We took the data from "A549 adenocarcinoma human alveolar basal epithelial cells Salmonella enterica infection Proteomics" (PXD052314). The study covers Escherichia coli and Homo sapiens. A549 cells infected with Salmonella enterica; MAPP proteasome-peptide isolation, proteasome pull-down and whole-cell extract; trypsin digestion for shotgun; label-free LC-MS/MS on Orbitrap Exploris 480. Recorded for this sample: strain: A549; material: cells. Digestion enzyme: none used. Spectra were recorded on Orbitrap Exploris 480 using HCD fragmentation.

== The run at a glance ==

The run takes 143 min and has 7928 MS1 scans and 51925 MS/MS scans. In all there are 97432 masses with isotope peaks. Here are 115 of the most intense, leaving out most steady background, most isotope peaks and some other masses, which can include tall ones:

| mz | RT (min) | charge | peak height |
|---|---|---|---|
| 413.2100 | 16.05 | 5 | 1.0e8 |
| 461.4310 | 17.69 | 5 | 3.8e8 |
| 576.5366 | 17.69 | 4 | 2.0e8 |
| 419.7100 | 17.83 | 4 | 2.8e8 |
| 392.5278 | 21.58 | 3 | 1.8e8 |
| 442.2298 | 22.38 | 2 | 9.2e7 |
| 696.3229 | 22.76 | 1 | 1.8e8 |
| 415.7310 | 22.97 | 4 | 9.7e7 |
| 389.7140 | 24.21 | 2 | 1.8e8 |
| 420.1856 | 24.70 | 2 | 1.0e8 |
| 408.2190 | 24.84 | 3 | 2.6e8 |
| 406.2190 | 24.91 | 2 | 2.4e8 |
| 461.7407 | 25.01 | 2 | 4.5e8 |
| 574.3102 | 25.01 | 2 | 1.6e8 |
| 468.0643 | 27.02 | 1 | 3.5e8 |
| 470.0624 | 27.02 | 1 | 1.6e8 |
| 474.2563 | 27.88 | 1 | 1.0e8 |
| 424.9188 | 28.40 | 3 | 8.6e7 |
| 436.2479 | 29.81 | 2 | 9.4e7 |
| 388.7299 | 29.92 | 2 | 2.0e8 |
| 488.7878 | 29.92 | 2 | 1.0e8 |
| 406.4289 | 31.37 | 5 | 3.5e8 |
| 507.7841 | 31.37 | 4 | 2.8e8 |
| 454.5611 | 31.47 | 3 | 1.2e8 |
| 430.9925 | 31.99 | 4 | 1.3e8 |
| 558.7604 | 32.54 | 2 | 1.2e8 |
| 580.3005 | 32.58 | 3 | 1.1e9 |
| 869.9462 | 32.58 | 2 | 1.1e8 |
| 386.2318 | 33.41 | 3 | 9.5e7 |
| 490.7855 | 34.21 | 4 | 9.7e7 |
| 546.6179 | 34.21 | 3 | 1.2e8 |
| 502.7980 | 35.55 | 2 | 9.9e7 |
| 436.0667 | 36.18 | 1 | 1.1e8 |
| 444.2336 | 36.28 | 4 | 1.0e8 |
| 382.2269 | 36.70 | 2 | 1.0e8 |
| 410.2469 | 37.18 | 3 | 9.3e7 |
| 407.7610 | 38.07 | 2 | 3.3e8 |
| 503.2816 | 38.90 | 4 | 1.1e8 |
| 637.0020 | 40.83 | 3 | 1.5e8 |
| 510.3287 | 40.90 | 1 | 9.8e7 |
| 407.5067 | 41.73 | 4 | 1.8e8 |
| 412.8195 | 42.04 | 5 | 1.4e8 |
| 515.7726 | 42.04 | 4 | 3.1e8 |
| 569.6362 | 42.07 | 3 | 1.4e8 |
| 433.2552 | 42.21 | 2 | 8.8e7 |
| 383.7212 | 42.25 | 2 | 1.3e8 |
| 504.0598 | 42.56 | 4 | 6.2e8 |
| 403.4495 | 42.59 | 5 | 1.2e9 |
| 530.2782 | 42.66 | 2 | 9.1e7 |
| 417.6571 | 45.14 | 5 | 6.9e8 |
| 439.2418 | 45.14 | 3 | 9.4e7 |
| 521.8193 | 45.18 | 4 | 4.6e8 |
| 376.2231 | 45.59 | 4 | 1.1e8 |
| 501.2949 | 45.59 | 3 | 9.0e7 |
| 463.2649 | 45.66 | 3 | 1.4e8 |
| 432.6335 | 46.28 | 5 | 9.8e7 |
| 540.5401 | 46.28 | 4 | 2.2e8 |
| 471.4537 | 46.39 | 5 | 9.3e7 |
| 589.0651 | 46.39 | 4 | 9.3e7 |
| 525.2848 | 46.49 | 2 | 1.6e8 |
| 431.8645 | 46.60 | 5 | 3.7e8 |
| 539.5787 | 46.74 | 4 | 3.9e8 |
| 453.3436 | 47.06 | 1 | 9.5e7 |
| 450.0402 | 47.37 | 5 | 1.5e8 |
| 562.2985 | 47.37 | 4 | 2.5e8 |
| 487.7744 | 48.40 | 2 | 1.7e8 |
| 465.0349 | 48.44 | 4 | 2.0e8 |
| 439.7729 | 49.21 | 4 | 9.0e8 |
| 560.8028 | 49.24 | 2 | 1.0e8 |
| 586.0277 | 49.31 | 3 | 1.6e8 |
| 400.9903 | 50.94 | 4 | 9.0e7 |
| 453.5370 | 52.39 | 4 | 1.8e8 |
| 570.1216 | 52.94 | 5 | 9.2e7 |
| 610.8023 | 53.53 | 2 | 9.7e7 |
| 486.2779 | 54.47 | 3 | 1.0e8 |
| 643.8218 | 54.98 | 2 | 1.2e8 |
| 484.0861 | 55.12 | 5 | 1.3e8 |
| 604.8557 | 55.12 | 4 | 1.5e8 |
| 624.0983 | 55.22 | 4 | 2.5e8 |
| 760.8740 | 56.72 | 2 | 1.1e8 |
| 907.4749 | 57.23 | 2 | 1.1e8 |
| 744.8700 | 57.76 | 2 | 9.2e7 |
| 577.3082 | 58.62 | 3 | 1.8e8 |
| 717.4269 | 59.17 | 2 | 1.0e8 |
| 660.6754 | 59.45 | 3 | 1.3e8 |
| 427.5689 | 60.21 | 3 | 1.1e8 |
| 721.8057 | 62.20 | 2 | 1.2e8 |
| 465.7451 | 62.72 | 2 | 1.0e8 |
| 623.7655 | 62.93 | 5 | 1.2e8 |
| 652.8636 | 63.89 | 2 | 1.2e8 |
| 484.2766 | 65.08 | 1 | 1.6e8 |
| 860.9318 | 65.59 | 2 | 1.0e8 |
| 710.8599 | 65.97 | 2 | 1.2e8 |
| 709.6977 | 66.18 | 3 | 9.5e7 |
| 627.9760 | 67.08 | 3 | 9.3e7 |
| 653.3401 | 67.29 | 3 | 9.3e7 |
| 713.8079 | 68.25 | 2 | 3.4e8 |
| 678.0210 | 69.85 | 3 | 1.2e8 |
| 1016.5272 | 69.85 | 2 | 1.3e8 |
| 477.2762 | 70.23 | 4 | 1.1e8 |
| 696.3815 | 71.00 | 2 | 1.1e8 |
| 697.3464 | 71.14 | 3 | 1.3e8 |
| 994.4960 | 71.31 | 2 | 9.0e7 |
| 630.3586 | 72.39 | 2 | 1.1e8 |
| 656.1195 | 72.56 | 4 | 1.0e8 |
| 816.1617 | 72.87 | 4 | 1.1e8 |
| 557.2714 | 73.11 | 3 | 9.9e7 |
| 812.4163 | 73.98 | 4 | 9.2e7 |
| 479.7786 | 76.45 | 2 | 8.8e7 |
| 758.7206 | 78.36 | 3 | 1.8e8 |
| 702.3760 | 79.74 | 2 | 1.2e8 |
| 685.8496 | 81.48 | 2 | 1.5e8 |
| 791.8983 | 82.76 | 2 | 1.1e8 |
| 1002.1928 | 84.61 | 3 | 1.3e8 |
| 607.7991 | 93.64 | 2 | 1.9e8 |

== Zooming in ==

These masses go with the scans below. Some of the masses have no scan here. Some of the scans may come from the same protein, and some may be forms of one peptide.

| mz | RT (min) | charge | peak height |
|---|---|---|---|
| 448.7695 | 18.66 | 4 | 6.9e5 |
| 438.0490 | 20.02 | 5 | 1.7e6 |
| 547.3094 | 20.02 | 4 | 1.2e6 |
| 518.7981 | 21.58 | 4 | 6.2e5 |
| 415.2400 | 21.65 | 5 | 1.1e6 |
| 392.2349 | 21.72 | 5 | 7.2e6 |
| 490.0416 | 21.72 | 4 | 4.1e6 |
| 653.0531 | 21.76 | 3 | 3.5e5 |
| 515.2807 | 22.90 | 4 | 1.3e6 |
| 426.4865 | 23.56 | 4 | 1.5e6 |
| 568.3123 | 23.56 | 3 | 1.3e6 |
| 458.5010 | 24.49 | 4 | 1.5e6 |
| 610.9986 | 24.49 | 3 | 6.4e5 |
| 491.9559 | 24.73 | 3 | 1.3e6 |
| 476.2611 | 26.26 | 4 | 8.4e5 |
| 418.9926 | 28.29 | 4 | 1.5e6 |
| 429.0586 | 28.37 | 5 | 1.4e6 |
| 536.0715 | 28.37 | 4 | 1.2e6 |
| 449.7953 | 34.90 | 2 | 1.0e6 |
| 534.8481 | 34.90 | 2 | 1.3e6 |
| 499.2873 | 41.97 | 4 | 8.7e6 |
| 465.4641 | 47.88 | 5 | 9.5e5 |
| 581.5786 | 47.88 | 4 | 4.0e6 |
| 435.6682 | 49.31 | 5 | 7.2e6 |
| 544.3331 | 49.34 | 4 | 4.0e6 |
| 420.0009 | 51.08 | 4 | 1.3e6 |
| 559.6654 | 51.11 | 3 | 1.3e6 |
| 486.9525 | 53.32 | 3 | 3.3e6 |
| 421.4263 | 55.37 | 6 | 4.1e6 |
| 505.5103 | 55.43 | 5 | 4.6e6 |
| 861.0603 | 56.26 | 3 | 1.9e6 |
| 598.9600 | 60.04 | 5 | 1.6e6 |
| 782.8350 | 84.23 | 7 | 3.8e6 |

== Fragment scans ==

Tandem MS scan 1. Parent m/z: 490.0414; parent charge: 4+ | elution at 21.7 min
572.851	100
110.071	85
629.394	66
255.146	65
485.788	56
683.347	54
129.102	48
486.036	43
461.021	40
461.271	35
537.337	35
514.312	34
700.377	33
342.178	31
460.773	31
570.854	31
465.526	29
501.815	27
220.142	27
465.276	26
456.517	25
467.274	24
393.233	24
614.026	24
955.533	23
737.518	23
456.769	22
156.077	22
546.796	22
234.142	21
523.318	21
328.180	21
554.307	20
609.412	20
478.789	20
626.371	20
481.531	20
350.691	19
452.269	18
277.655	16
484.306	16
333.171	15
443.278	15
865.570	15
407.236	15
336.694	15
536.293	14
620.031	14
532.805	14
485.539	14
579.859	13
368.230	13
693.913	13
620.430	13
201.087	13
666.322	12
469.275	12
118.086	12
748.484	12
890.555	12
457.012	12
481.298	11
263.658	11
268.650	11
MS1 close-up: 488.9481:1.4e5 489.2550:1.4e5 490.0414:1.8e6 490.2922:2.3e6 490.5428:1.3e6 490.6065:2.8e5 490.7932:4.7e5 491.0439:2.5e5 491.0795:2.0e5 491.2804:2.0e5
Likeliest peptide: KRAQSELAAHQKKILHV
Posterior probability: 99%
Not ruled out: none
Peak labels: 118.086: y1+, 255.146: y2+, 368.230: y3+, 609.412: y5+, 865.570: y7+, 501.815: y8++, 537.337: y9++, 572.851: y10++, 629.394: y11++, 693.913: y12++, 484.306: b4+, 700.377: b6+, 350.691: b6++, 407.236: b7++, 955.533: b9+, 546.796: b10++, 614.026: b16+++, 467.274: b4-NH3+, 234.142: b4-NH3++, 554.307: b5-NH3+, 277.655: b5-NH3++, 683.347: b6-NH3+, 342.178: b6-NH3++, 485.539: prec-H2O++++, 485.788: prec-NH3++++, 110.071: Imm-H, 486.036: prec-NH3++++ M+1

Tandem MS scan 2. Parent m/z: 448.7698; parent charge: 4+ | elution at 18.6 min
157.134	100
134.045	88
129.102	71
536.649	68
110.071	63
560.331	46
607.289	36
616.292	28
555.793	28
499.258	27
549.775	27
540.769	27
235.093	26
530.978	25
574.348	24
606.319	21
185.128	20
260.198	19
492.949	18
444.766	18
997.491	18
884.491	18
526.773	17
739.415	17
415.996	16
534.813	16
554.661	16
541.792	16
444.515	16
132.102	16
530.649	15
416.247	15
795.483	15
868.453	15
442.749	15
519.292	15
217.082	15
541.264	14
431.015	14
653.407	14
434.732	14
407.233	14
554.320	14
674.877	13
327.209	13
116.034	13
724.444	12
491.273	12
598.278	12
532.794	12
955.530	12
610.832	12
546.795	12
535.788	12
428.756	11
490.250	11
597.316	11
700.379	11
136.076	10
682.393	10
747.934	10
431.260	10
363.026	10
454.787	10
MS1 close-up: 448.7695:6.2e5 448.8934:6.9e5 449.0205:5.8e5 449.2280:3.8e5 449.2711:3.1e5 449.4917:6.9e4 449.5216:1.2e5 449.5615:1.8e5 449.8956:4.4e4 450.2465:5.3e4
Likeliest peptide: ALKRAQSELAAHQKKI
Posterior probability: 99%
Not ruled out: none
Peak labels: 132.102: y1+, 260.198: y2+, 653.407: y5+, 327.209: y5++, 724.444: y6+, 795.483: y7+, 454.787: y8++, 536.649: y14+++, 574.348: y15+++, 185.128: b2+, 884.491: b8+, 442.749: b8++, 534.813: b10++, 554.320: b15+++, 157.134: a2+, 444.515: prec-NH3++++, 110.071: Imm-H, 444.766: prec-NH3++++ M+1

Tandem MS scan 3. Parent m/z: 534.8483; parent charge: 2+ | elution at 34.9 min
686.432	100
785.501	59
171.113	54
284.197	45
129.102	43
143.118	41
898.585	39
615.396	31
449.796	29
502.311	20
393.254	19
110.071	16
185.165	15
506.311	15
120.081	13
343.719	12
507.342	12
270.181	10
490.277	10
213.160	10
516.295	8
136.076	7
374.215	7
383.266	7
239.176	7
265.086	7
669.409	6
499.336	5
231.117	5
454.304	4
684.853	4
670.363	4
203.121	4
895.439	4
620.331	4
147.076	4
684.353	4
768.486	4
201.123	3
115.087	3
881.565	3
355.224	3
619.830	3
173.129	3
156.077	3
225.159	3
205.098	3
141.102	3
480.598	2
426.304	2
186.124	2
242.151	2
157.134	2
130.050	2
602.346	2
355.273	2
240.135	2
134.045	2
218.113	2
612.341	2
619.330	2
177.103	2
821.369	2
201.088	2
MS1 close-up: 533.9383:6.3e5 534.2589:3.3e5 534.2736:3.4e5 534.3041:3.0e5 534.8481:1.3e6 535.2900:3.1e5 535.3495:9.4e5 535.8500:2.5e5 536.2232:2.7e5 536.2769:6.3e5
Likeliest peptide: AVLVALKRAQ
Posterior probability: 99%
Not ruled out: none
Peak labels: 147.076: y1+, 218.113: y2+, 374.215: y3+, 502.311: y4+, 615.396: y5+, 686.432: y6+, 343.719: y6++, 785.501: y7+, 393.254: y7++, 898.585: y8+, 449.796: y8++, 171.113: b2+, 284.197: b3+, 383.266: b4+, 454.304: b5+, 130.050: y1-NH3+, 201.088: y2-NH3+, 669.409: y6-NH3+, 881.565: y8-NH3+, 143.118: a2+, 355.273: a4+, 185.165: int. VL-CO, 213.160: int. VL

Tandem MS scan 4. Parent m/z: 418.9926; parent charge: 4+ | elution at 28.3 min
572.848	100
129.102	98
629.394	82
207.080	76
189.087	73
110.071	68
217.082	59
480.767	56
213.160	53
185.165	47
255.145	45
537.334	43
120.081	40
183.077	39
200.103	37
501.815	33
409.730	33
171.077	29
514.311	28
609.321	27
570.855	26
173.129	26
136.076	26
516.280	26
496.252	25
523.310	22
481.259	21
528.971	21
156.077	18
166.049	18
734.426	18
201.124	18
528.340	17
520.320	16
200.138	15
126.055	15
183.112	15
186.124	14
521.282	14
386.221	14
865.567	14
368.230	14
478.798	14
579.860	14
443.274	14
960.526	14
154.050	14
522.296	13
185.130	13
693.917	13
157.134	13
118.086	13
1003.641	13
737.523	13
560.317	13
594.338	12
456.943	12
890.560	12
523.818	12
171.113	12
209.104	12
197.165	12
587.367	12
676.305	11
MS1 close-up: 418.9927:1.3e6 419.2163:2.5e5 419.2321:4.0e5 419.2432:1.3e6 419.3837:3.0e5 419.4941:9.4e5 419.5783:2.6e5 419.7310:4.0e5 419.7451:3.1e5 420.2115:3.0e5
Against scan 1, this peptide measures about 284.20 Da lighter. Shared peaks include scan 1's y2+, y3+, y7+, y8++, y9++, y10++, y11++ and y12++.
Likeliest peptide: AQSELAAHQKKILHV
Posterior probability: 99%
Not ruled out: none
Peak labels: 118.086: y1+, 255.145: y2+, 368.230: y3+, 865.567: y7+, 501.815: y8++, 537.334: y9++, 572.848: y10++, 629.394: y11++, 693.917: y12++, 200.103: b2+, 183.077: b2-NH3+, 110.071: Imm-H

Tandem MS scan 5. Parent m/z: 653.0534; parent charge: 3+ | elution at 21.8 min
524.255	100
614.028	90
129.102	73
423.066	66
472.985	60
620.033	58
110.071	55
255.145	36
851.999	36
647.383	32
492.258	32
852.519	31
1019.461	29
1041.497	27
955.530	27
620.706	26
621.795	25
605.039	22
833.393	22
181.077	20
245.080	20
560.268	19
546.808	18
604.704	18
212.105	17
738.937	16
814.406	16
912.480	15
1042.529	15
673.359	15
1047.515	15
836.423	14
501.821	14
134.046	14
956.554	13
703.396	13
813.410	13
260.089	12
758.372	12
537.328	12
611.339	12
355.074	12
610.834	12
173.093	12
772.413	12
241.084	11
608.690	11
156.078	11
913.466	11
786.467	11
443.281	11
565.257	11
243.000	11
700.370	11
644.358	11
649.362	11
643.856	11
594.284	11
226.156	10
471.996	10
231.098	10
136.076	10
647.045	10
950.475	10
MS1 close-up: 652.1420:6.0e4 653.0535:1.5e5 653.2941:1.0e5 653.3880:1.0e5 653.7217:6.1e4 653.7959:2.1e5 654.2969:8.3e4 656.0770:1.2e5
The same neutral mass as scan 1, at another charge and at about the same time. Recurring here: scan 1's b6+, b9+, b10++, y2+, y8++ and y9++.
Likeliest peptide: KRAQSELAAHQKKILHV
Posterior probability: 90%
Not ruled out: none
Peak labels: 255.145: y2+, 501.821: y8++, 537.328: y9++, 700.370: b6+, 955.530: b9+, 546.808: b10++, 610.834: b11++, 738.937: b13++, 851.999: b15++, 786.467: b14-H2O++, 647.045: prec-H2O+++, 647.383: prec-NH3+++, 110.071: Imm-H, 611.339: b11++ M+1

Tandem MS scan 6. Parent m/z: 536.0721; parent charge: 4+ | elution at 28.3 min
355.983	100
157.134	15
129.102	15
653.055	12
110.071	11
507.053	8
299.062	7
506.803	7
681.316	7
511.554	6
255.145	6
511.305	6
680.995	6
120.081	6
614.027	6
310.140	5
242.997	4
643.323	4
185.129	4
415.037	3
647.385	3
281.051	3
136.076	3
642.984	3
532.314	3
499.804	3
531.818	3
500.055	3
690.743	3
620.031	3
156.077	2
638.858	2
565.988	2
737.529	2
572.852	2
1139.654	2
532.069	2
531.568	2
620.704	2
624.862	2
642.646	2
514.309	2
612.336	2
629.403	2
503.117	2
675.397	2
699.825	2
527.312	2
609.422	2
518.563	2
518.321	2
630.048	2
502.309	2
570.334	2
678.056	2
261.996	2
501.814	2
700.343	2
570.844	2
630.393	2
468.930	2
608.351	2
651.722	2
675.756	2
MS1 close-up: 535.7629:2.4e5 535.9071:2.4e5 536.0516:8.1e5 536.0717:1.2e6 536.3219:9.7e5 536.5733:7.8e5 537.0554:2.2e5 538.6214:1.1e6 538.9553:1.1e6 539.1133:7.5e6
Against scan 5, the neutral mass is about 184.12 Da heavier. Shared peaks include that scan's y2+ and y8++. Shifted by that mass, divided by the ion's charge: that scan's b9+ to 1139.654 (b11+ here), b10++ to 638.858 (b12++ here), y9++ to 629.403 (y11++ here).
Likeliest peptide: ALKRAQSELAAHQKKILHV
Posterior probability: 99%
Not ruled out: none
Peak labels: 255.145: y2+, 501.814: y8++, 572.852: y10++, 629.403: y11++, 653.055: y17+++, 690.743: y18+++, 185.129: b2+, 1139.654: b11+, 570.334: b11++, 638.858: b12++, 468.930: b13+++, 675.397: b18+++, 157.134: a2+, 531.568: prec-H2O++++, 531.818: prec-NH3++++, 110.071: Imm-H, 532.069: prec-NH3++++ M+1

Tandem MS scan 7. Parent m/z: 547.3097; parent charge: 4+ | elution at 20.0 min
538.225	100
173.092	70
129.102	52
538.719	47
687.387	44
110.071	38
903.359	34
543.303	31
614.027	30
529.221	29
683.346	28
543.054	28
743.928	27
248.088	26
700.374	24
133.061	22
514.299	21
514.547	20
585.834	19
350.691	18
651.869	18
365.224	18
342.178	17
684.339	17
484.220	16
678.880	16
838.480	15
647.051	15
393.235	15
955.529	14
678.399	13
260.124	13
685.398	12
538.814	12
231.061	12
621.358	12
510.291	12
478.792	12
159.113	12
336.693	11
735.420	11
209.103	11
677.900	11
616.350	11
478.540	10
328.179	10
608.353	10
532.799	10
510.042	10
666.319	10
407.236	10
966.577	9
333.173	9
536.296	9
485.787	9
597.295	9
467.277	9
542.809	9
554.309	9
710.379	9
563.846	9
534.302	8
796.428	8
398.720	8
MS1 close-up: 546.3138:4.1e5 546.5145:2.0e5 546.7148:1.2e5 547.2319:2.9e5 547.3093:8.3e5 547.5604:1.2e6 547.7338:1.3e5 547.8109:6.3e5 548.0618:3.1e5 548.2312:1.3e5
Against scan 5, this peptide measures about 229.07 Da heavier. Shared peaks include that scan's b6+ and b9+. Moved by the same mass, divided by the ion's charge: that scan's y2+ to 484.220 (y4+ here), y8++ to 616.350 (y10++ here), y9++ to 651.869 (y11++ here).
Likeliest peptide: KRAQSELAAHQKKILHVDN
Posterior probability: 99%
Not ruled out: none
Peak labels: 133.061: y1+, 248.088: y2+, 484.220: y4+, 597.295: y5+, 710.379: y6+, 838.480: y7+, 966.577: y8+, 616.350: y10++, 651.869: y11++, 687.387: y12++, 743.928: y13++, 700.374: b6+, 350.691: b6++, 407.236: b7++, 955.529: b9+, 614.027: b16+++, 647.051: b17+++, 685.398: b18+++, 231.061: y2-NH3+, 538.814: y9-H2O++, 678.880: y12-NH3++, 735.420: y13-NH3++, 467.277: b4-NH3+, 554.309: b5-NH3+, 683.346: b6-NH3+, 342.178: b6-NH3++, 796.428: b7-NH3+, 398.720: b7-NH3++, 542.809: prec-H2O++++, 543.054: prec-NH3++++, 209.103: int. AH, 110.071: Imm-H, 543.303: prec-NH3++++ M+1

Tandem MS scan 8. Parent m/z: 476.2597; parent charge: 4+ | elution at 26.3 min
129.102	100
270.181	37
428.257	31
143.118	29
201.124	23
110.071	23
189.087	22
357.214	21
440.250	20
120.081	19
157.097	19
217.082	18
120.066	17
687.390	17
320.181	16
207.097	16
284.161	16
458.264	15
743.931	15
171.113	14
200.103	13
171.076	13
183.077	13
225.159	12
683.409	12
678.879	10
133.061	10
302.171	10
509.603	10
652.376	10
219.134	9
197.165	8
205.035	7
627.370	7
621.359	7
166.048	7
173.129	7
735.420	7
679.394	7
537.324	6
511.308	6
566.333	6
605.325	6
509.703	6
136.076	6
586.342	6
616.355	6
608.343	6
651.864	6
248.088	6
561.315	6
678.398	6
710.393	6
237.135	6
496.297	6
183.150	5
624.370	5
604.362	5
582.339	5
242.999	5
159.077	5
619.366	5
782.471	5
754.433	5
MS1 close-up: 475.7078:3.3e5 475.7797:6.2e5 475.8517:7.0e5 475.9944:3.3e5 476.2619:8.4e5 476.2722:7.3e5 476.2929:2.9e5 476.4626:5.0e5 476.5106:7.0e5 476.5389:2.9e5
Compared with scan 4, this peptide measures about 229.07 Da heavier. Shared peaks include that scan's b2+. Moved by the same mass, divided by the ion's charge: that scan's y8++ to 616.355 (y10++ here), y9++ to 651.864 (y11++ here), y10++ to 687.390 (y12++ here), y11++ to 743.931 (y13++ here).
Likeliest peptide: AQSELAAHQKKILHVDN
Posterior probability: 99%
Not ruled out: none
Peak labels: 133.061: y1+, 248.088: y2+, 710.393: y6+, 616.355: y10++, 651.864: y11++, 687.390: y12++, 743.931: y13++, 496.297: y13+++, 200.103: b2+, 678.879: y12-NH3++, 735.420: y13-NH3++, 183.077: b2-NH3+, 110.071: Imm-H

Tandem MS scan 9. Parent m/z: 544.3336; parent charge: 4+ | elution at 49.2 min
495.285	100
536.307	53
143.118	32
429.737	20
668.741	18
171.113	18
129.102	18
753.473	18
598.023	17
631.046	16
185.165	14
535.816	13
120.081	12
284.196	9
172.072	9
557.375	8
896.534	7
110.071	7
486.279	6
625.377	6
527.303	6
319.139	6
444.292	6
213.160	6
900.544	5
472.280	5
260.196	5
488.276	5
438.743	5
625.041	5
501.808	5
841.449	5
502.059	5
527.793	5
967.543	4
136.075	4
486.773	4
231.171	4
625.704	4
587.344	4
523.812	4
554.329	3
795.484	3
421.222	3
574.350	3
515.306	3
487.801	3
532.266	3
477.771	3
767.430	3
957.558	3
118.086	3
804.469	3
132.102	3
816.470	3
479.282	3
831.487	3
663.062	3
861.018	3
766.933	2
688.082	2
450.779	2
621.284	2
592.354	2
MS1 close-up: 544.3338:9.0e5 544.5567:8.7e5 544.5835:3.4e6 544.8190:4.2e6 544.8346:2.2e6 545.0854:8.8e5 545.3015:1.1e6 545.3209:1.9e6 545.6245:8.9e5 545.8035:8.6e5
Compared with scan 2, the neutral mass is about 382.26 Da heavier. Recurring here: that scan's y1+, y2+, y7+ and y15+++.
Likeliest peptide: AVLVALKRAQSELAAHQKKI
Posterior probability: 90%
Not ruled out: none
Peak labels: 132.102: y1+, 260.196: y2+, 795.484: y7+, 804.469: y14++, 861.018: y15++, 574.350: y15+++, 896.534: y16++, 598.023: y16+++, 631.046: y17+++, 668.741: y18+++, 501.808: y18++++, 171.113: b2+, 284.196: b3+, 143.118: a2+, 110.071: Imm-H, 502.059: y18++++ M+1
Probably co-isolated: NGFGRIGRLV [z=2] - 118.086: y1+, 172.072: b2+, 231.171: y2+, 319.139: b3+, 444.292: y4+, 532.266: b5+, 557.375: y5+

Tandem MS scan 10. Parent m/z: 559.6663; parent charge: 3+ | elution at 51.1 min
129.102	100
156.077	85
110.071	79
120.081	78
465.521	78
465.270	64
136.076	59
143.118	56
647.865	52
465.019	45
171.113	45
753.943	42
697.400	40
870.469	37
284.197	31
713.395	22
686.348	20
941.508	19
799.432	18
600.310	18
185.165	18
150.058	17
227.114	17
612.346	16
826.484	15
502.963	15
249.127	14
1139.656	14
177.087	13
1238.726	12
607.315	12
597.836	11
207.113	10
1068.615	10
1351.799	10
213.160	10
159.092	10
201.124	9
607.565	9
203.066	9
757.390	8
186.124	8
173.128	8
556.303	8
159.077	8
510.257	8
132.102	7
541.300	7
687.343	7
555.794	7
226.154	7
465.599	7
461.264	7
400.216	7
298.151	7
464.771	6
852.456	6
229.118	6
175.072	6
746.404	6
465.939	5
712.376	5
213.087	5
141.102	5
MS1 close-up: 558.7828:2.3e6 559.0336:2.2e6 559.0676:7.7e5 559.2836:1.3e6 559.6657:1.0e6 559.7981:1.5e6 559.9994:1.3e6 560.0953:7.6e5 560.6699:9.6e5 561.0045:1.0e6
Against scan 9, the neutral mass is about 497.33 Da lighter. The peaks in common include that scan's b2+ and b3+. Moved by the same mass, divided by the ion's charge: scan 9's y7+ to 298.151 (y3+ here), y15++ to 612.346 (y11++ here), y16++ to 647.865 (y12++ here), y17+++ to 465.270 (y13+++ here), y18+++ to 502.963 (y14+++ here).
Likeliest peptide: AVLVALKRAQSELAAH
Posterior probability: 99%
Not ruled out: none
Peak labels: 156.077: y1+, 227.114: y2+, 298.151: y3+, 612.346: y11++, 647.865: y12++, 697.400: y13++, 465.270: y13+++, 753.943: y14++, 502.963: y14+++, 171.113: b2+, 284.197: b3+, 143.118: a2+, 110.071: Imm-H

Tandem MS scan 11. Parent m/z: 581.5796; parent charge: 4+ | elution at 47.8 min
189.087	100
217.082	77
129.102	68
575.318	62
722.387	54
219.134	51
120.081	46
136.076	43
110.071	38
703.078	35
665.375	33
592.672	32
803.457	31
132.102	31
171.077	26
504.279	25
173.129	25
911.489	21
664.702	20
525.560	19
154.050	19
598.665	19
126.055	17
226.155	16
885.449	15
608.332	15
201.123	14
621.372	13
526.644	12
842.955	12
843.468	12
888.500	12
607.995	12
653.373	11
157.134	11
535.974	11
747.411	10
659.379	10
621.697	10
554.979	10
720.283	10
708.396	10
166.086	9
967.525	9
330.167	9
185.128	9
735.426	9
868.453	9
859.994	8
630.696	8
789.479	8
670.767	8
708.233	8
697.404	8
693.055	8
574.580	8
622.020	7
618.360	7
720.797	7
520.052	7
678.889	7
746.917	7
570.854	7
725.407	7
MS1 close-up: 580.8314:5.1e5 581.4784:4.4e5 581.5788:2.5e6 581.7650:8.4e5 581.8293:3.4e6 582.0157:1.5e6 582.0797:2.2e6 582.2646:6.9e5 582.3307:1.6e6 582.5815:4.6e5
Likeliest peptide: SELAAHQKKILHVDNHIGISI
Posterior probability: 90%
Not ruled out: none
Peak labels: 132.102: y1+, 219.134: y2+, 868.453: y8+, 967.525: y9+, 665.375: y18+++, 703.078: y19+++, 217.082: b2+, 330.167: b3+, 678.889: b12++, 842.955: b15++, 911.489: b16++, 607.995: b16+++, 664.702: b18+++, 201.123: y2-H2O+, 621.372: y6-H2O+, 189.087: a2+, 110.071: Imm-H, 608.332: b16+++ M+1

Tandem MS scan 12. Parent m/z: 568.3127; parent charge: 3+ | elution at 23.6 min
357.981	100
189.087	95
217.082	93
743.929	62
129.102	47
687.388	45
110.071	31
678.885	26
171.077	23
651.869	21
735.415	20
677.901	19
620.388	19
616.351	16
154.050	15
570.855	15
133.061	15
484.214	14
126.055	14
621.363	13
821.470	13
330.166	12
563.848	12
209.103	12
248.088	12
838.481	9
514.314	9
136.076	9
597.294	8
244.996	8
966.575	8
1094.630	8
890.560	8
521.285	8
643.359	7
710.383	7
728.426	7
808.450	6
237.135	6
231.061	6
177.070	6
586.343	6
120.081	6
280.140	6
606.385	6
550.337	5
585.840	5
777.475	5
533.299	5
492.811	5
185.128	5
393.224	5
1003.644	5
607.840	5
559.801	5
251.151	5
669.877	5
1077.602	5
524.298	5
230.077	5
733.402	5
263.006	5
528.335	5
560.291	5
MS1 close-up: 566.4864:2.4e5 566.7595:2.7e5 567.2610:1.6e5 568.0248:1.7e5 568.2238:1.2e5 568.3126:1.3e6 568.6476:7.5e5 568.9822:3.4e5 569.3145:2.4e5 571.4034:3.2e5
Against scan 8, this peptide measures about 199.09 Da lighter. The peaks in common include scan 8's y1+, y2+, y6+, y10++, y11++, y12++ and y13++.
Likeliest peptide: SELAAHQKKILHVDN
Posterior probability: 99%
Not ruled out: none
Peak labels: 133.061: y1+, 248.088: y2+, 484.214: y4+, 597.294: y5+, 710.383: y6+, 838.481: y7+, 966.575: y8+, 1094.630: y9+, 616.351: y10++, 651.869: y11++, 687.388: y12++, 743.929: y13++, 808.450: y14++, 217.082: b2+, 330.166: b3+, 678.885: b12++, 728.426: b13++, 230.077: y2-H2O+, 231.061: y2-NH3+, 1077.602: y9-NH3+, 607.840: y10-NH3++, 643.359: y11-NH3++, 735.415: y13-NH3++, 189.087: a2+, 185.128: int. LA, 209.103: int. AH, 237.135: int. HV, 251.151: int. LH, 280.140: int. AAH, 393.224: int. LAAH, 110.071: Imm-H

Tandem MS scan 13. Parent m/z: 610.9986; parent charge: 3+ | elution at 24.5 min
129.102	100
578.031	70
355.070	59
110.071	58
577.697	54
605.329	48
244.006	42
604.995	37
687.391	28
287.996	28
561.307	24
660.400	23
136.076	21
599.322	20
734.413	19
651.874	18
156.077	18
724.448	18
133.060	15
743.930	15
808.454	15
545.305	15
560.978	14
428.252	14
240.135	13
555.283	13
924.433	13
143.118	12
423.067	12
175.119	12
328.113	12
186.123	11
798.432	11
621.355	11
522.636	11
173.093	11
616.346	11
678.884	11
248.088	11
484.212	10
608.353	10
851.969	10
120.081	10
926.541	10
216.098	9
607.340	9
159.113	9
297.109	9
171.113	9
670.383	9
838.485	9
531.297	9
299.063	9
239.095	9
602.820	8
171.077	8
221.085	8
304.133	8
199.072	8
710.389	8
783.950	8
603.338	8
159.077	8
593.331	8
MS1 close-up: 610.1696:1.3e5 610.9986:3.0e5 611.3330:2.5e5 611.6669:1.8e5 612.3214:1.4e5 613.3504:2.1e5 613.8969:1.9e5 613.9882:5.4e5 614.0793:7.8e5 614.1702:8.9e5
Relative to scan 8, the neutral mass is about 71.04 Da lighter. Shared peaks include scan 8's y1+, y2+, y6+, y10++, y11++, y12++ and y13++.
Likeliest peptide: QSELAAHQKKILHVDN
Posterior probability: 99%
Not ruled out: none
Peak labels: 133.060: y1+, 248.088: y2+, 484.212: y4+, 710.389: y6+, 838.485: y7+, 616.346: y10++, 651.874: y11++, 687.391: y12++, 743.930: y13++, 808.454: y14++, 851.969: y15++, 216.098: b2+, 561.307: b10++, 607.340: y10-H2O++, 678.884: y12-NH3++, 199.072: b2-NH3+, 328.113: b3-NH3+, 734.413: b13-NH3++, 783.950: b14-NH3++, 604.995: prec-H2O+++, 605.329: prec-NH3+++, 110.071: Imm-H

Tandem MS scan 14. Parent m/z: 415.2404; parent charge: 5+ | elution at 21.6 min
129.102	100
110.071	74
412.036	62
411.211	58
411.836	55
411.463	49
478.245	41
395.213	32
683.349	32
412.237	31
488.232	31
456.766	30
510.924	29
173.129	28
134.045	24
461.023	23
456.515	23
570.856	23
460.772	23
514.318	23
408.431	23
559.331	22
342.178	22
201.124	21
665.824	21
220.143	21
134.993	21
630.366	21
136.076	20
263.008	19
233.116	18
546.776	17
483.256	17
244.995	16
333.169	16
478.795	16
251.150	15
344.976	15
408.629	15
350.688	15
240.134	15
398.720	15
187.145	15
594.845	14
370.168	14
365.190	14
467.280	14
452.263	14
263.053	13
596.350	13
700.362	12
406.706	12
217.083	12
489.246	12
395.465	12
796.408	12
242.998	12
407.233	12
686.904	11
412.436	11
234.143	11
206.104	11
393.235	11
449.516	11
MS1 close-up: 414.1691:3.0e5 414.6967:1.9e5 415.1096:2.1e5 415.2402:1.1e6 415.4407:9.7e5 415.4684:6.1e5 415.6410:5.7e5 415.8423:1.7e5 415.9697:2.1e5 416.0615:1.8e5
Relative to scan 7, the neutral mass is about 114.04 Da lighter. Shared peaks include that scan's b6+, b6++ and b7++. Moved by the same mass, divided by the ion's charge: scan 7's y2+ to 134.045 (y1+ here), y4+ to 370.168 (y3+ here), y5+ to 483.256 (y4+ here), y6+ to 596.350 (y5+ here), y10++ to 559.331 (y9++ here).
Likeliest peptide: KRAQSELAAHQKKILHVD
Posterior probability: 99%
Not ruled out: none
Peak labels: 134.045: y1+, 233.116: y2+, 370.168: y3+, 483.256: y4+, 596.350: y5+, 559.331: y9++, 594.845: y10++, 630.366: y11++, 686.904: y12++, 700.362: b6+, 350.688: b6++, 407.233: b7++, 467.280: b4-NH3+, 234.143: b4-NH3++, 683.349: b6-NH3+, 342.178: b6-NH3++, 398.720: b7-NH3++, 411.836: prec-NH3^5, 110.071: Imm-H, 412.036: prec-NH3^5 M+1, 412.237: prec-NH3^5 M+2, 412.436: prec-NH3^5 M+3

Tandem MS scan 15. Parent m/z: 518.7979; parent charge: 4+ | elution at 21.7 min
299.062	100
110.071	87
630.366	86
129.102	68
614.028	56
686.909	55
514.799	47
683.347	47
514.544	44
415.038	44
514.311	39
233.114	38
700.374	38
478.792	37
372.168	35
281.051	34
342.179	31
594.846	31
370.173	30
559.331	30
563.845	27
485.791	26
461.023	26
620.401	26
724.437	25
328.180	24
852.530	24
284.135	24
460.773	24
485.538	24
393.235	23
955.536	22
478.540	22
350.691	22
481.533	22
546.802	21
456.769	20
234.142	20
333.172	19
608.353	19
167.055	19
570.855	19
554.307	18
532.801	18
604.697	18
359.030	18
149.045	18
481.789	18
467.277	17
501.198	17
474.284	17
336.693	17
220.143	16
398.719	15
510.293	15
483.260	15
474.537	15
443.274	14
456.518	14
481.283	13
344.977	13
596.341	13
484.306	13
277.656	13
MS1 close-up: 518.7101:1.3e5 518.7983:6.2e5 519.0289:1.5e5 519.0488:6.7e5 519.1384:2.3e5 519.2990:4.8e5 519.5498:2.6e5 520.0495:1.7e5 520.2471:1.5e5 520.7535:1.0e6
The same neutral mass as scan 14, in a different charge state and at about the same time. Shared peaks include scan 14's y2+, y3+, y4+, y5+, y9++, y10++, y11++ and y12++.
Likeliest peptide: KRAQSELAAHQKKILHVD
Posterior probability: 99%
Not ruled out: none
Peak labels: 233.114: y2+, 370.173: y3+, 483.260: y4+, 596.341: y5+, 724.437: y6+, 852.530: y7+, 559.331: y9++, 594.846: y10++, 630.366: y11++, 686.909: y12++, 484.306: b4+, 700.374: b6+, 350.691: b6++, 955.536: b9+, 546.802: b10++, 614.028: b16+++, 481.789: y8-H2O++, 467.277: b4-NH3+, 234.142: b4-NH3++, 554.307: b5-NH3+, 277.656: b5-NH3++, 683.347: b6-NH3+, 342.179: b6-NH3++, 398.719: b7-NH3++, 514.544: prec-NH3++++, 110.071: Imm-H, 514.799: prec-NH3++++ M+1

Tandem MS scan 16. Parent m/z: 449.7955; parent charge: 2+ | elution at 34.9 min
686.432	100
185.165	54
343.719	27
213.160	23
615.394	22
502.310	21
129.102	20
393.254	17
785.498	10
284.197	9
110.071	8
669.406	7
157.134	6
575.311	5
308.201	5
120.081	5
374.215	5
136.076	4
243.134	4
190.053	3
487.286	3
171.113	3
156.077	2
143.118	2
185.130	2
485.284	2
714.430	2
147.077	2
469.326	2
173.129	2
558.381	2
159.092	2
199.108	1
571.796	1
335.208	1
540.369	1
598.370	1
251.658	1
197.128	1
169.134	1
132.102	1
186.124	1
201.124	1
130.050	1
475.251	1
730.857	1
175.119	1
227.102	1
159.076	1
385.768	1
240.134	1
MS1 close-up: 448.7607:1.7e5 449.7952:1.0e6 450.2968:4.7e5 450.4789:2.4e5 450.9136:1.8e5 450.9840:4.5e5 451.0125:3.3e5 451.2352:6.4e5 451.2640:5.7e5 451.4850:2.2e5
Against scan 3, this peptide measures about 170.11 Da lighter. Shared peaks include scan 3's y1+, y3+, y4+, y5+, y6+, y6++, y7+ and y7++. Moved by the same mass: that scan's b4+ to 213.160 (b2+ here), b5+ to 284.197 (b3+ here).
Likeliest peptide: LVALKRAQ
Posterior probability: 99%
Not ruled out: none
Peak labels: 147.077: y1+, 374.215: y3+, 502.310: y4+, 251.658: y4++, 615.394: y5+, 308.201: y5++, 686.432: y6+, 343.719: y6++, 785.498: y7+, 393.254: y7++, 213.160: b2+, 284.197: b3+, 130.050: y1-NH3+, 485.284: y4-NH3+, 598.370: y5-NH3+, 669.406: y6-NH3+, 335.208: y6-NH3++, 185.165: a2+, 143.118: int. VA-CO, 157.134: int. AL-CO, 171.113: int. VA, 185.130: int. AL, 469.326: int. ALKR

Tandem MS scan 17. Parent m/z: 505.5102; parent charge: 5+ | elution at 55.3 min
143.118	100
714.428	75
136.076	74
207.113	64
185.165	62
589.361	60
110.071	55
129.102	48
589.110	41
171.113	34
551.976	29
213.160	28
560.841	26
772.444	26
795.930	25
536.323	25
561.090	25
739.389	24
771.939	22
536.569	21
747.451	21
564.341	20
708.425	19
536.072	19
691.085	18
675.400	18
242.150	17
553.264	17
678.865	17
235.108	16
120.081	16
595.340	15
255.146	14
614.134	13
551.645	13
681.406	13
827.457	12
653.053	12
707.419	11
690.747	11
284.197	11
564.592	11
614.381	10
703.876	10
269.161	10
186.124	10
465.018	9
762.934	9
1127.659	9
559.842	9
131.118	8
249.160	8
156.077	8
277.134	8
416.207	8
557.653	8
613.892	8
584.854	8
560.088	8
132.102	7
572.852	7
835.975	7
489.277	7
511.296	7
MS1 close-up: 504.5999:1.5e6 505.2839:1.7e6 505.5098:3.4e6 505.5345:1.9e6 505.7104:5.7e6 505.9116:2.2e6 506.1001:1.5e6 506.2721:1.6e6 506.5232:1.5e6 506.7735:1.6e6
Compared with scan 9, the neutral mass is about 349.21 Da heavier. Recurring here: that scan's b2+ and b3+. Moved by the same mass, divided by the ion's charge: that scan's y15+++ to 690.747 (y18+++ here), y16+++ to 714.428 (y19+++ here), y17+++ to 747.451 (y20+++ here).
Likeliest peptide: AVLVALKRAQSELAAHQKKILHV
Posterior probability: 90%
Not ruled out: none
Peak labels: 255.146: y2+, 572.852: y10++, 653.053: y17+++, 690.747: y18+++, 714.428: y19+++, 747.451: y20+++, 171.113: b2+, 284.197: b3+, 1127.659: y10-NH3+, 564.341: y10-NH3++, 560.841: b11-NH3++, 143.118: a2+, 110.071: Imm-H, 691.085: y18+++ M+1

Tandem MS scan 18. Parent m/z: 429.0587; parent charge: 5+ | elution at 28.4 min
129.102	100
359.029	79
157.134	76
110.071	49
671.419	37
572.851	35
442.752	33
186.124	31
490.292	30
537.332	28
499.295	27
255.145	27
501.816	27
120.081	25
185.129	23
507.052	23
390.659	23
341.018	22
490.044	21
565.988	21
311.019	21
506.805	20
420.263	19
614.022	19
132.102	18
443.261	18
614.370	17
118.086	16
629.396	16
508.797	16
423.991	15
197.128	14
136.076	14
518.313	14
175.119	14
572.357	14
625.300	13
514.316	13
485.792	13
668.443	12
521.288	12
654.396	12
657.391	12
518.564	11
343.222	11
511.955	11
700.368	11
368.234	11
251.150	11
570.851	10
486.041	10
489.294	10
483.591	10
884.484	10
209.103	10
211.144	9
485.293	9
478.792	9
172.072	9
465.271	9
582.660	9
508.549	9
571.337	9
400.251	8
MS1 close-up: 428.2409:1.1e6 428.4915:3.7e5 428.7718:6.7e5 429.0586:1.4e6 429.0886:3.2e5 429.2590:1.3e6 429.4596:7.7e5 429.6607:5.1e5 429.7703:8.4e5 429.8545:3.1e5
Same neutral mass as scan 6, in a different charge state and at about the same time. Recurring here: scan 6's b2+, y2+, y8++, y10++ and y11++.
Likeliest peptide: ALKRAQSELAAHQKKILHV
Posterior probability: 90%
Not ruled out: none
Peak labels: 118.086: y1+, 255.145: y2+, 368.234: y3+, 501.816: y8++, 537.332: y9++, 572.851: y10++, 629.396: y11++, 185.129: b2+, 884.484: b8+, 442.752: b8++, 499.295: b9++, 490.292: b9-H2O++, 157.134: a2+, 110.071: Imm-H

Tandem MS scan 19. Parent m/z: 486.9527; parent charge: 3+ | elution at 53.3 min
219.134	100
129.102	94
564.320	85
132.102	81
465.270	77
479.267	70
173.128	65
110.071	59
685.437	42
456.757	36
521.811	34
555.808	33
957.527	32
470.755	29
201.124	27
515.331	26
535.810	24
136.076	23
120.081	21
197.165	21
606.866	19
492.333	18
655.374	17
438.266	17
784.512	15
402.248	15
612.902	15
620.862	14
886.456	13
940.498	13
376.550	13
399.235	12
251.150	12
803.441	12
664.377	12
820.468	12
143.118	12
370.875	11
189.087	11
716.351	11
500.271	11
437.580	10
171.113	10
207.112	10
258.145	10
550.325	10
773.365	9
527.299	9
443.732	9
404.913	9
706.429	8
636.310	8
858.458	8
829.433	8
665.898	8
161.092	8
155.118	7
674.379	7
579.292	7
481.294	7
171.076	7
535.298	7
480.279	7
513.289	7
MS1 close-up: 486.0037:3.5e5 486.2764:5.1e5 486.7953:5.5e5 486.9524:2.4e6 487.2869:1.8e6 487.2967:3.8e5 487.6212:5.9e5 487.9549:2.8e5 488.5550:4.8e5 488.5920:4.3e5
Relative to scan 11, the neutral mass is about 864.45 Da lighter. Shared peaks include scan 11's y1+ and y2+. Shifted by that mass, divided by the ion's charge: that scan's b16++ to 479.267 (b8++ here).
Likeliest peptide: KILHVDNHIGISI
Posterior probability: 99%
Not ruled out: none
Peak labels: 132.102: y1+, 219.134: y2+, 492.333: b4+, 706.429: b6+, 820.468: b7+, 957.527: b8+, 479.267: b8++, 535.810: b9++, 564.320: b10++, 620.862: b11++, 664.377: b12++, 201.124: y2-H2O+, 803.441: b7-NH3+, 940.498: b8-NH3+, 470.755: b8-NH3++, 527.299: b9-NH3++, 555.808: b10-NH3++, 655.374: b12-H2O++, 143.118: int. IG-CO, 171.113: int. IG, 251.150: int. LH, 258.145: int. GIS, 110.071: Imm-H

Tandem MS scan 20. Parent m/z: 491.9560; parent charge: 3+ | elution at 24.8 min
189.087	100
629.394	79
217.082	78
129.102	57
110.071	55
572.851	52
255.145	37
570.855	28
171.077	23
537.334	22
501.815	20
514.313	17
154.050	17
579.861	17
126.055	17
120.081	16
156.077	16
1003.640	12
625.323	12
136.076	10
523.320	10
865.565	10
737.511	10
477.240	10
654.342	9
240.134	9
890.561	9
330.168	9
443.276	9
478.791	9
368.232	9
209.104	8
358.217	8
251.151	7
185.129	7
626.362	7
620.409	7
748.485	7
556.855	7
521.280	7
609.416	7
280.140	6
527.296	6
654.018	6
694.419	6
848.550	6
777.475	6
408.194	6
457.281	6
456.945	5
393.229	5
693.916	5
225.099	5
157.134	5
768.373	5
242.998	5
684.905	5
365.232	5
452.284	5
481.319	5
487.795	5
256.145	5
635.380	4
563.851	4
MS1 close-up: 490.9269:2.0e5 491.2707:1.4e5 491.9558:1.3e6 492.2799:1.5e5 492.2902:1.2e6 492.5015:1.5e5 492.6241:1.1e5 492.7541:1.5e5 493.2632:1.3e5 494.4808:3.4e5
Relative to scan 4, the neutral mass is about 199.10 Da lighter. Recurring here: scan 4's y2+, y3+, y7+, y8++, y9++, y10++, y11++ and y12++.
Likeliest peptide: SELAAHQKKILHV
Posterior probability: 99%
Not ruled out: none
Peak labels: 255.145: y2+, 368.232: y3+, 481.319: y4+, 609.416: y5+, 737.511: y6+, 865.565: y7+, 501.815: y8++, 537.334: y9++, 572.851: y10++, 629.394: y11++, 693.916: y12++, 217.082: b2+, 330.168: b3+, 684.905: y12-H2O++, 189.087: a2+, 157.134: int. LA-CO, 185.129: int. LA, 209.104: int. AH, 251.151: int. LH, 280.140: int. AAH, 393.229: int. LAAH, 110.071: Imm-H, 694.419: y12++ M+1

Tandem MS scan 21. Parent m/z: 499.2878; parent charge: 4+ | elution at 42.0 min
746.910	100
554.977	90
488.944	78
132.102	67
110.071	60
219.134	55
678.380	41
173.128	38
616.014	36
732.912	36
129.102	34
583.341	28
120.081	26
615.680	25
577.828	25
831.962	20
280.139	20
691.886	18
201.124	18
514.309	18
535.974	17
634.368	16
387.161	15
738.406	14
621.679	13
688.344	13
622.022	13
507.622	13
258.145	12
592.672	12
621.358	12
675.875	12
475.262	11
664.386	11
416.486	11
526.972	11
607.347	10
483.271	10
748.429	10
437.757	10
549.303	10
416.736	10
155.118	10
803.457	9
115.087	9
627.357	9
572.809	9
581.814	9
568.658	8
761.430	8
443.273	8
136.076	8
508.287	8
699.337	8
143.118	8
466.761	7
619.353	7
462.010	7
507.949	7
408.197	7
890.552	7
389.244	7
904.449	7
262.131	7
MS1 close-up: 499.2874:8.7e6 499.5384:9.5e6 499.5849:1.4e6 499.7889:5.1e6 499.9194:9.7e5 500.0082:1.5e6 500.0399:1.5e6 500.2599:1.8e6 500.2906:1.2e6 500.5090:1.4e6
Relative to scan 11, this peptide measures about 329.17 Da lighter. Shared peaks include that scan's y1+ and y2+. Shifted by that mass, divided by the ion's charge: that scan's b12++ to 514.309 (b9++ here), b15++ to 678.380 (b12++ here), b16++ to 746.910 (b13++ here), b18+++ to 554.977 (b15+++ here).
Likeliest peptide: AAHQKKILHVDNHIGISI
Posterior probability: 99%
Not ruled out: none
Peak labels: 132.102: y1+, 219.134: y2+, 389.244: y4+, 280.139: b3+, 408.197: b4+, 664.386: b6+, 890.552: b8+, 514.309: b9++, 621.358: b11++, 678.380: b12++, 746.910: b13++, 803.457: b14++, 535.974: b14+++, 831.962: b15++, 554.977: b15+++, 592.672: b16+++, 621.679: b17+++, 201.124: y2-H2O+, 475.262: y9-H2O++, 262.131: b3-H2O+, 738.406: b13-NH3++, 115.087: a2+, 258.145: int. GIS, 110.071: Imm-H

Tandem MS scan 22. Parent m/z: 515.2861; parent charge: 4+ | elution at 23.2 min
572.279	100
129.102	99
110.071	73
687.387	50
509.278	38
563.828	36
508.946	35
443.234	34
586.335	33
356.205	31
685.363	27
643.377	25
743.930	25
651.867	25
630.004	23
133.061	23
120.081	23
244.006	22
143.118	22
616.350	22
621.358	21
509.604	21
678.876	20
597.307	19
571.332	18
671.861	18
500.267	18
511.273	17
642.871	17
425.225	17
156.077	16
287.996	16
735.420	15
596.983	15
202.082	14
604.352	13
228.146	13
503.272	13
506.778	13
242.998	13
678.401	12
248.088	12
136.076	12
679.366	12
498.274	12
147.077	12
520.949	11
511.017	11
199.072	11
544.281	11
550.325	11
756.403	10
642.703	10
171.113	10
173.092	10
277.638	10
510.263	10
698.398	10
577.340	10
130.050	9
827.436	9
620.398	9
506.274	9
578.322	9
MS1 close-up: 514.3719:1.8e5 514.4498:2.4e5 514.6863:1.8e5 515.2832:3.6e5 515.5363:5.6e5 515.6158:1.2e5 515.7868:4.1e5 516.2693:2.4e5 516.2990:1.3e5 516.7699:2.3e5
Relative to scan 7, the neutral mass is about 128.09 Da lighter. Shared peaks include scan 7's y1+, y2+, y10++, y11++, y12++ and y13++. Shifted by that mass, divided by the ion's charge: that scan's b6+ to 572.279 (b5+ here), b9+ to 827.436 (b8+ here), b16+++ to 571.332 (b15+++ here), b17+++ to 604.352 (b16+++ here).
Likeliest peptide: RAQSELAAHQKKILHVDN
Posterior probability: 99%
Not ruled out: none
Peak labels: 133.061: y1+, 248.088: y2+, 616.350: y10++, 651.867: y11++, 687.387: y12++, 743.930: y13++, 228.146: b2+, 356.205: b3+, 443.234: b4+, 572.279: b5+, 685.363: b6+, 756.403: b7+, 827.436: b8+, 571.332: b15+++, 604.352: b16+++, 678.876: y12-NH3++, 735.420: y13-NH3++, 425.225: b4-H2O+, 277.638: b5-H2O++, 544.281: a5+, 110.071: Imm-H

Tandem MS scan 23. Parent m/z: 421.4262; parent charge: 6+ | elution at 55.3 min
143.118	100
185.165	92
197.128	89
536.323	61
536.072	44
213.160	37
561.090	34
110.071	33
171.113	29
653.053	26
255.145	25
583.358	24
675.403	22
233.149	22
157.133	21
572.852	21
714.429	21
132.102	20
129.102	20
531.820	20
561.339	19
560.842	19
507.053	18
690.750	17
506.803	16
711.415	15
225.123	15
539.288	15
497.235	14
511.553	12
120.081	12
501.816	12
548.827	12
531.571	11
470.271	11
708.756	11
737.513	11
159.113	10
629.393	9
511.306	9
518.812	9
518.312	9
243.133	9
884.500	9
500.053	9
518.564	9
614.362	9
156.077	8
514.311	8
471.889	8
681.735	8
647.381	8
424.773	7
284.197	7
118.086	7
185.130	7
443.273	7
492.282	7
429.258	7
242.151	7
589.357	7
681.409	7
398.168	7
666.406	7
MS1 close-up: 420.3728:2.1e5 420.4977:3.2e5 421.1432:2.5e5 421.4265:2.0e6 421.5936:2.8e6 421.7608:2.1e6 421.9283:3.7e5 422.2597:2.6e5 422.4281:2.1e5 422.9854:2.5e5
The same neutral mass as scan 17, at another charge and at about the same time. Recurring here: scan 17's b2+, b3+, y2+, y10++, y17+++, y18+++ and y19+++.
Likeliest peptide: AVLVALKRAQSELAAHQKKILHV
Posterior probability: 99%
Not ruled out: none
Peak labels: 118.086: y1+, 255.145: y2+, 501.816: y8++, 572.852: y10++, 629.393: y11++, 653.053: y17+++, 690.750: y18+++, 714.429: y19+++, 171.113: b2+, 284.197: b3+, 424.773: y7-NH3++, 560.842: b11-NH3++, 143.118: a2+, 110.071: Imm-H, 561.339: b11-NH3++ M+1

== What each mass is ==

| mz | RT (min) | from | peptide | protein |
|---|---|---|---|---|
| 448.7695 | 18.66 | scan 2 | ALKRAQSELAAHQKKI | PSMA1 |
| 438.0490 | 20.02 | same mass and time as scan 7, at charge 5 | KRAQSELAAHQKKILHVDN | PSMA1 |
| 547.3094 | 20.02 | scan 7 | KRAQSELAAHQKKILHVDN | PSMA1 |
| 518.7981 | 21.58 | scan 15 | KRAQSELAAHQKKILHVD | PSMA1 |
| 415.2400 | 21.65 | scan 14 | KRAQSELAAHQKKILHVD | PSMA1 |
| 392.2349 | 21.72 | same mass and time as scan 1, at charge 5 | KRAQSELAAHQKKILHV | PSMA1 |
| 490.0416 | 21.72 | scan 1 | KRAQSELAAHQKKILHV | PSMA1 |
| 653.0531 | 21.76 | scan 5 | KRAQSELAAHQKKILHV | PSMA1 |
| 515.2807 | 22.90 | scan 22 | RAQSELAAHQKKILHVDN | PSMA1 |
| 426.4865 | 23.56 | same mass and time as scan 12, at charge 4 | SELAAHQKKILHVDN | PSMA1 |
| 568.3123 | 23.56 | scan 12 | SELAAHQKKILHVDN | PSMA1 |
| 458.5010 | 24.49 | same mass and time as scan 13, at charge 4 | QSELAAHQKKILHVDN | PSMA1 |
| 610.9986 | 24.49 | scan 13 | QSELAAHQKKILHVDN | PSMA1 |
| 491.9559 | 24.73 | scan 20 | SELAAHQKKILHV | PSMA1 |
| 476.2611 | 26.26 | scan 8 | AQSELAAHQKKILHVDN | PSMA1 |
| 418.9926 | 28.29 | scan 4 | AQSELAAHQKKILHV | PSMA1 |
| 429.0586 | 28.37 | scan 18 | ALKRAQSELAAHQKKILHV | PSMA1 |
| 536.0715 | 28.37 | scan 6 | ALKRAQSELAAHQKKILHV | PSMA1 |
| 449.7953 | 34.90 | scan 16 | LVALKRAQ | PSMA1 |
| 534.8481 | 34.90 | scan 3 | AVLVALKRAQ | PSMA1 |
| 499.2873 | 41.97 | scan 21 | AAHQKKILHVDNHIGISI | PSMA1 |
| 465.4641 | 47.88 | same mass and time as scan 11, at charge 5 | SELAAHQKKILHVDNHIGISI | PSMA1 |
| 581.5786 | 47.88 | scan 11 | SELAAHQKKILHVDNHIGISI | PSMA1 |
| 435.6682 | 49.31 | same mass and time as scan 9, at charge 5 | AVLVALKRAQSELAAHQKKI | PSMA1 |
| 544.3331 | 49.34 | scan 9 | AVLVALKRAQSELAAHQKKI | PSMA1 |
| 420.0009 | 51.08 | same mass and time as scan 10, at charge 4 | AVLVALKRAQSELAAH | PSMA1 |
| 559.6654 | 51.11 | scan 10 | AVLVALKRAQSELAAH | PSMA1 |
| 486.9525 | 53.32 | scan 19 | KILHVDNHIGISI | PSMA1 |
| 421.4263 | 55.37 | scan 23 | AVLVALKRAQSELAAHQKKILHV | PSMA1 |
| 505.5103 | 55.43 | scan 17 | AVLVALKRAQSELAAHQKKILHV | PSMA1 |
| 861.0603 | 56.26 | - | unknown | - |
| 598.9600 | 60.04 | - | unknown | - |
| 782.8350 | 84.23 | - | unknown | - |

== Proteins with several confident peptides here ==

- Scans 1, 2, 3, 4, 5, 6, 7, 8, 9, 10, 11, 12, 13, 14, 15, 16, 17, 18, 19, 20, 21, 22 and 23: 19 peptides of Proteasome subunit alpha type-1 (PSMA1, P25786). These scans cover residues 44-74 of its 263 residues.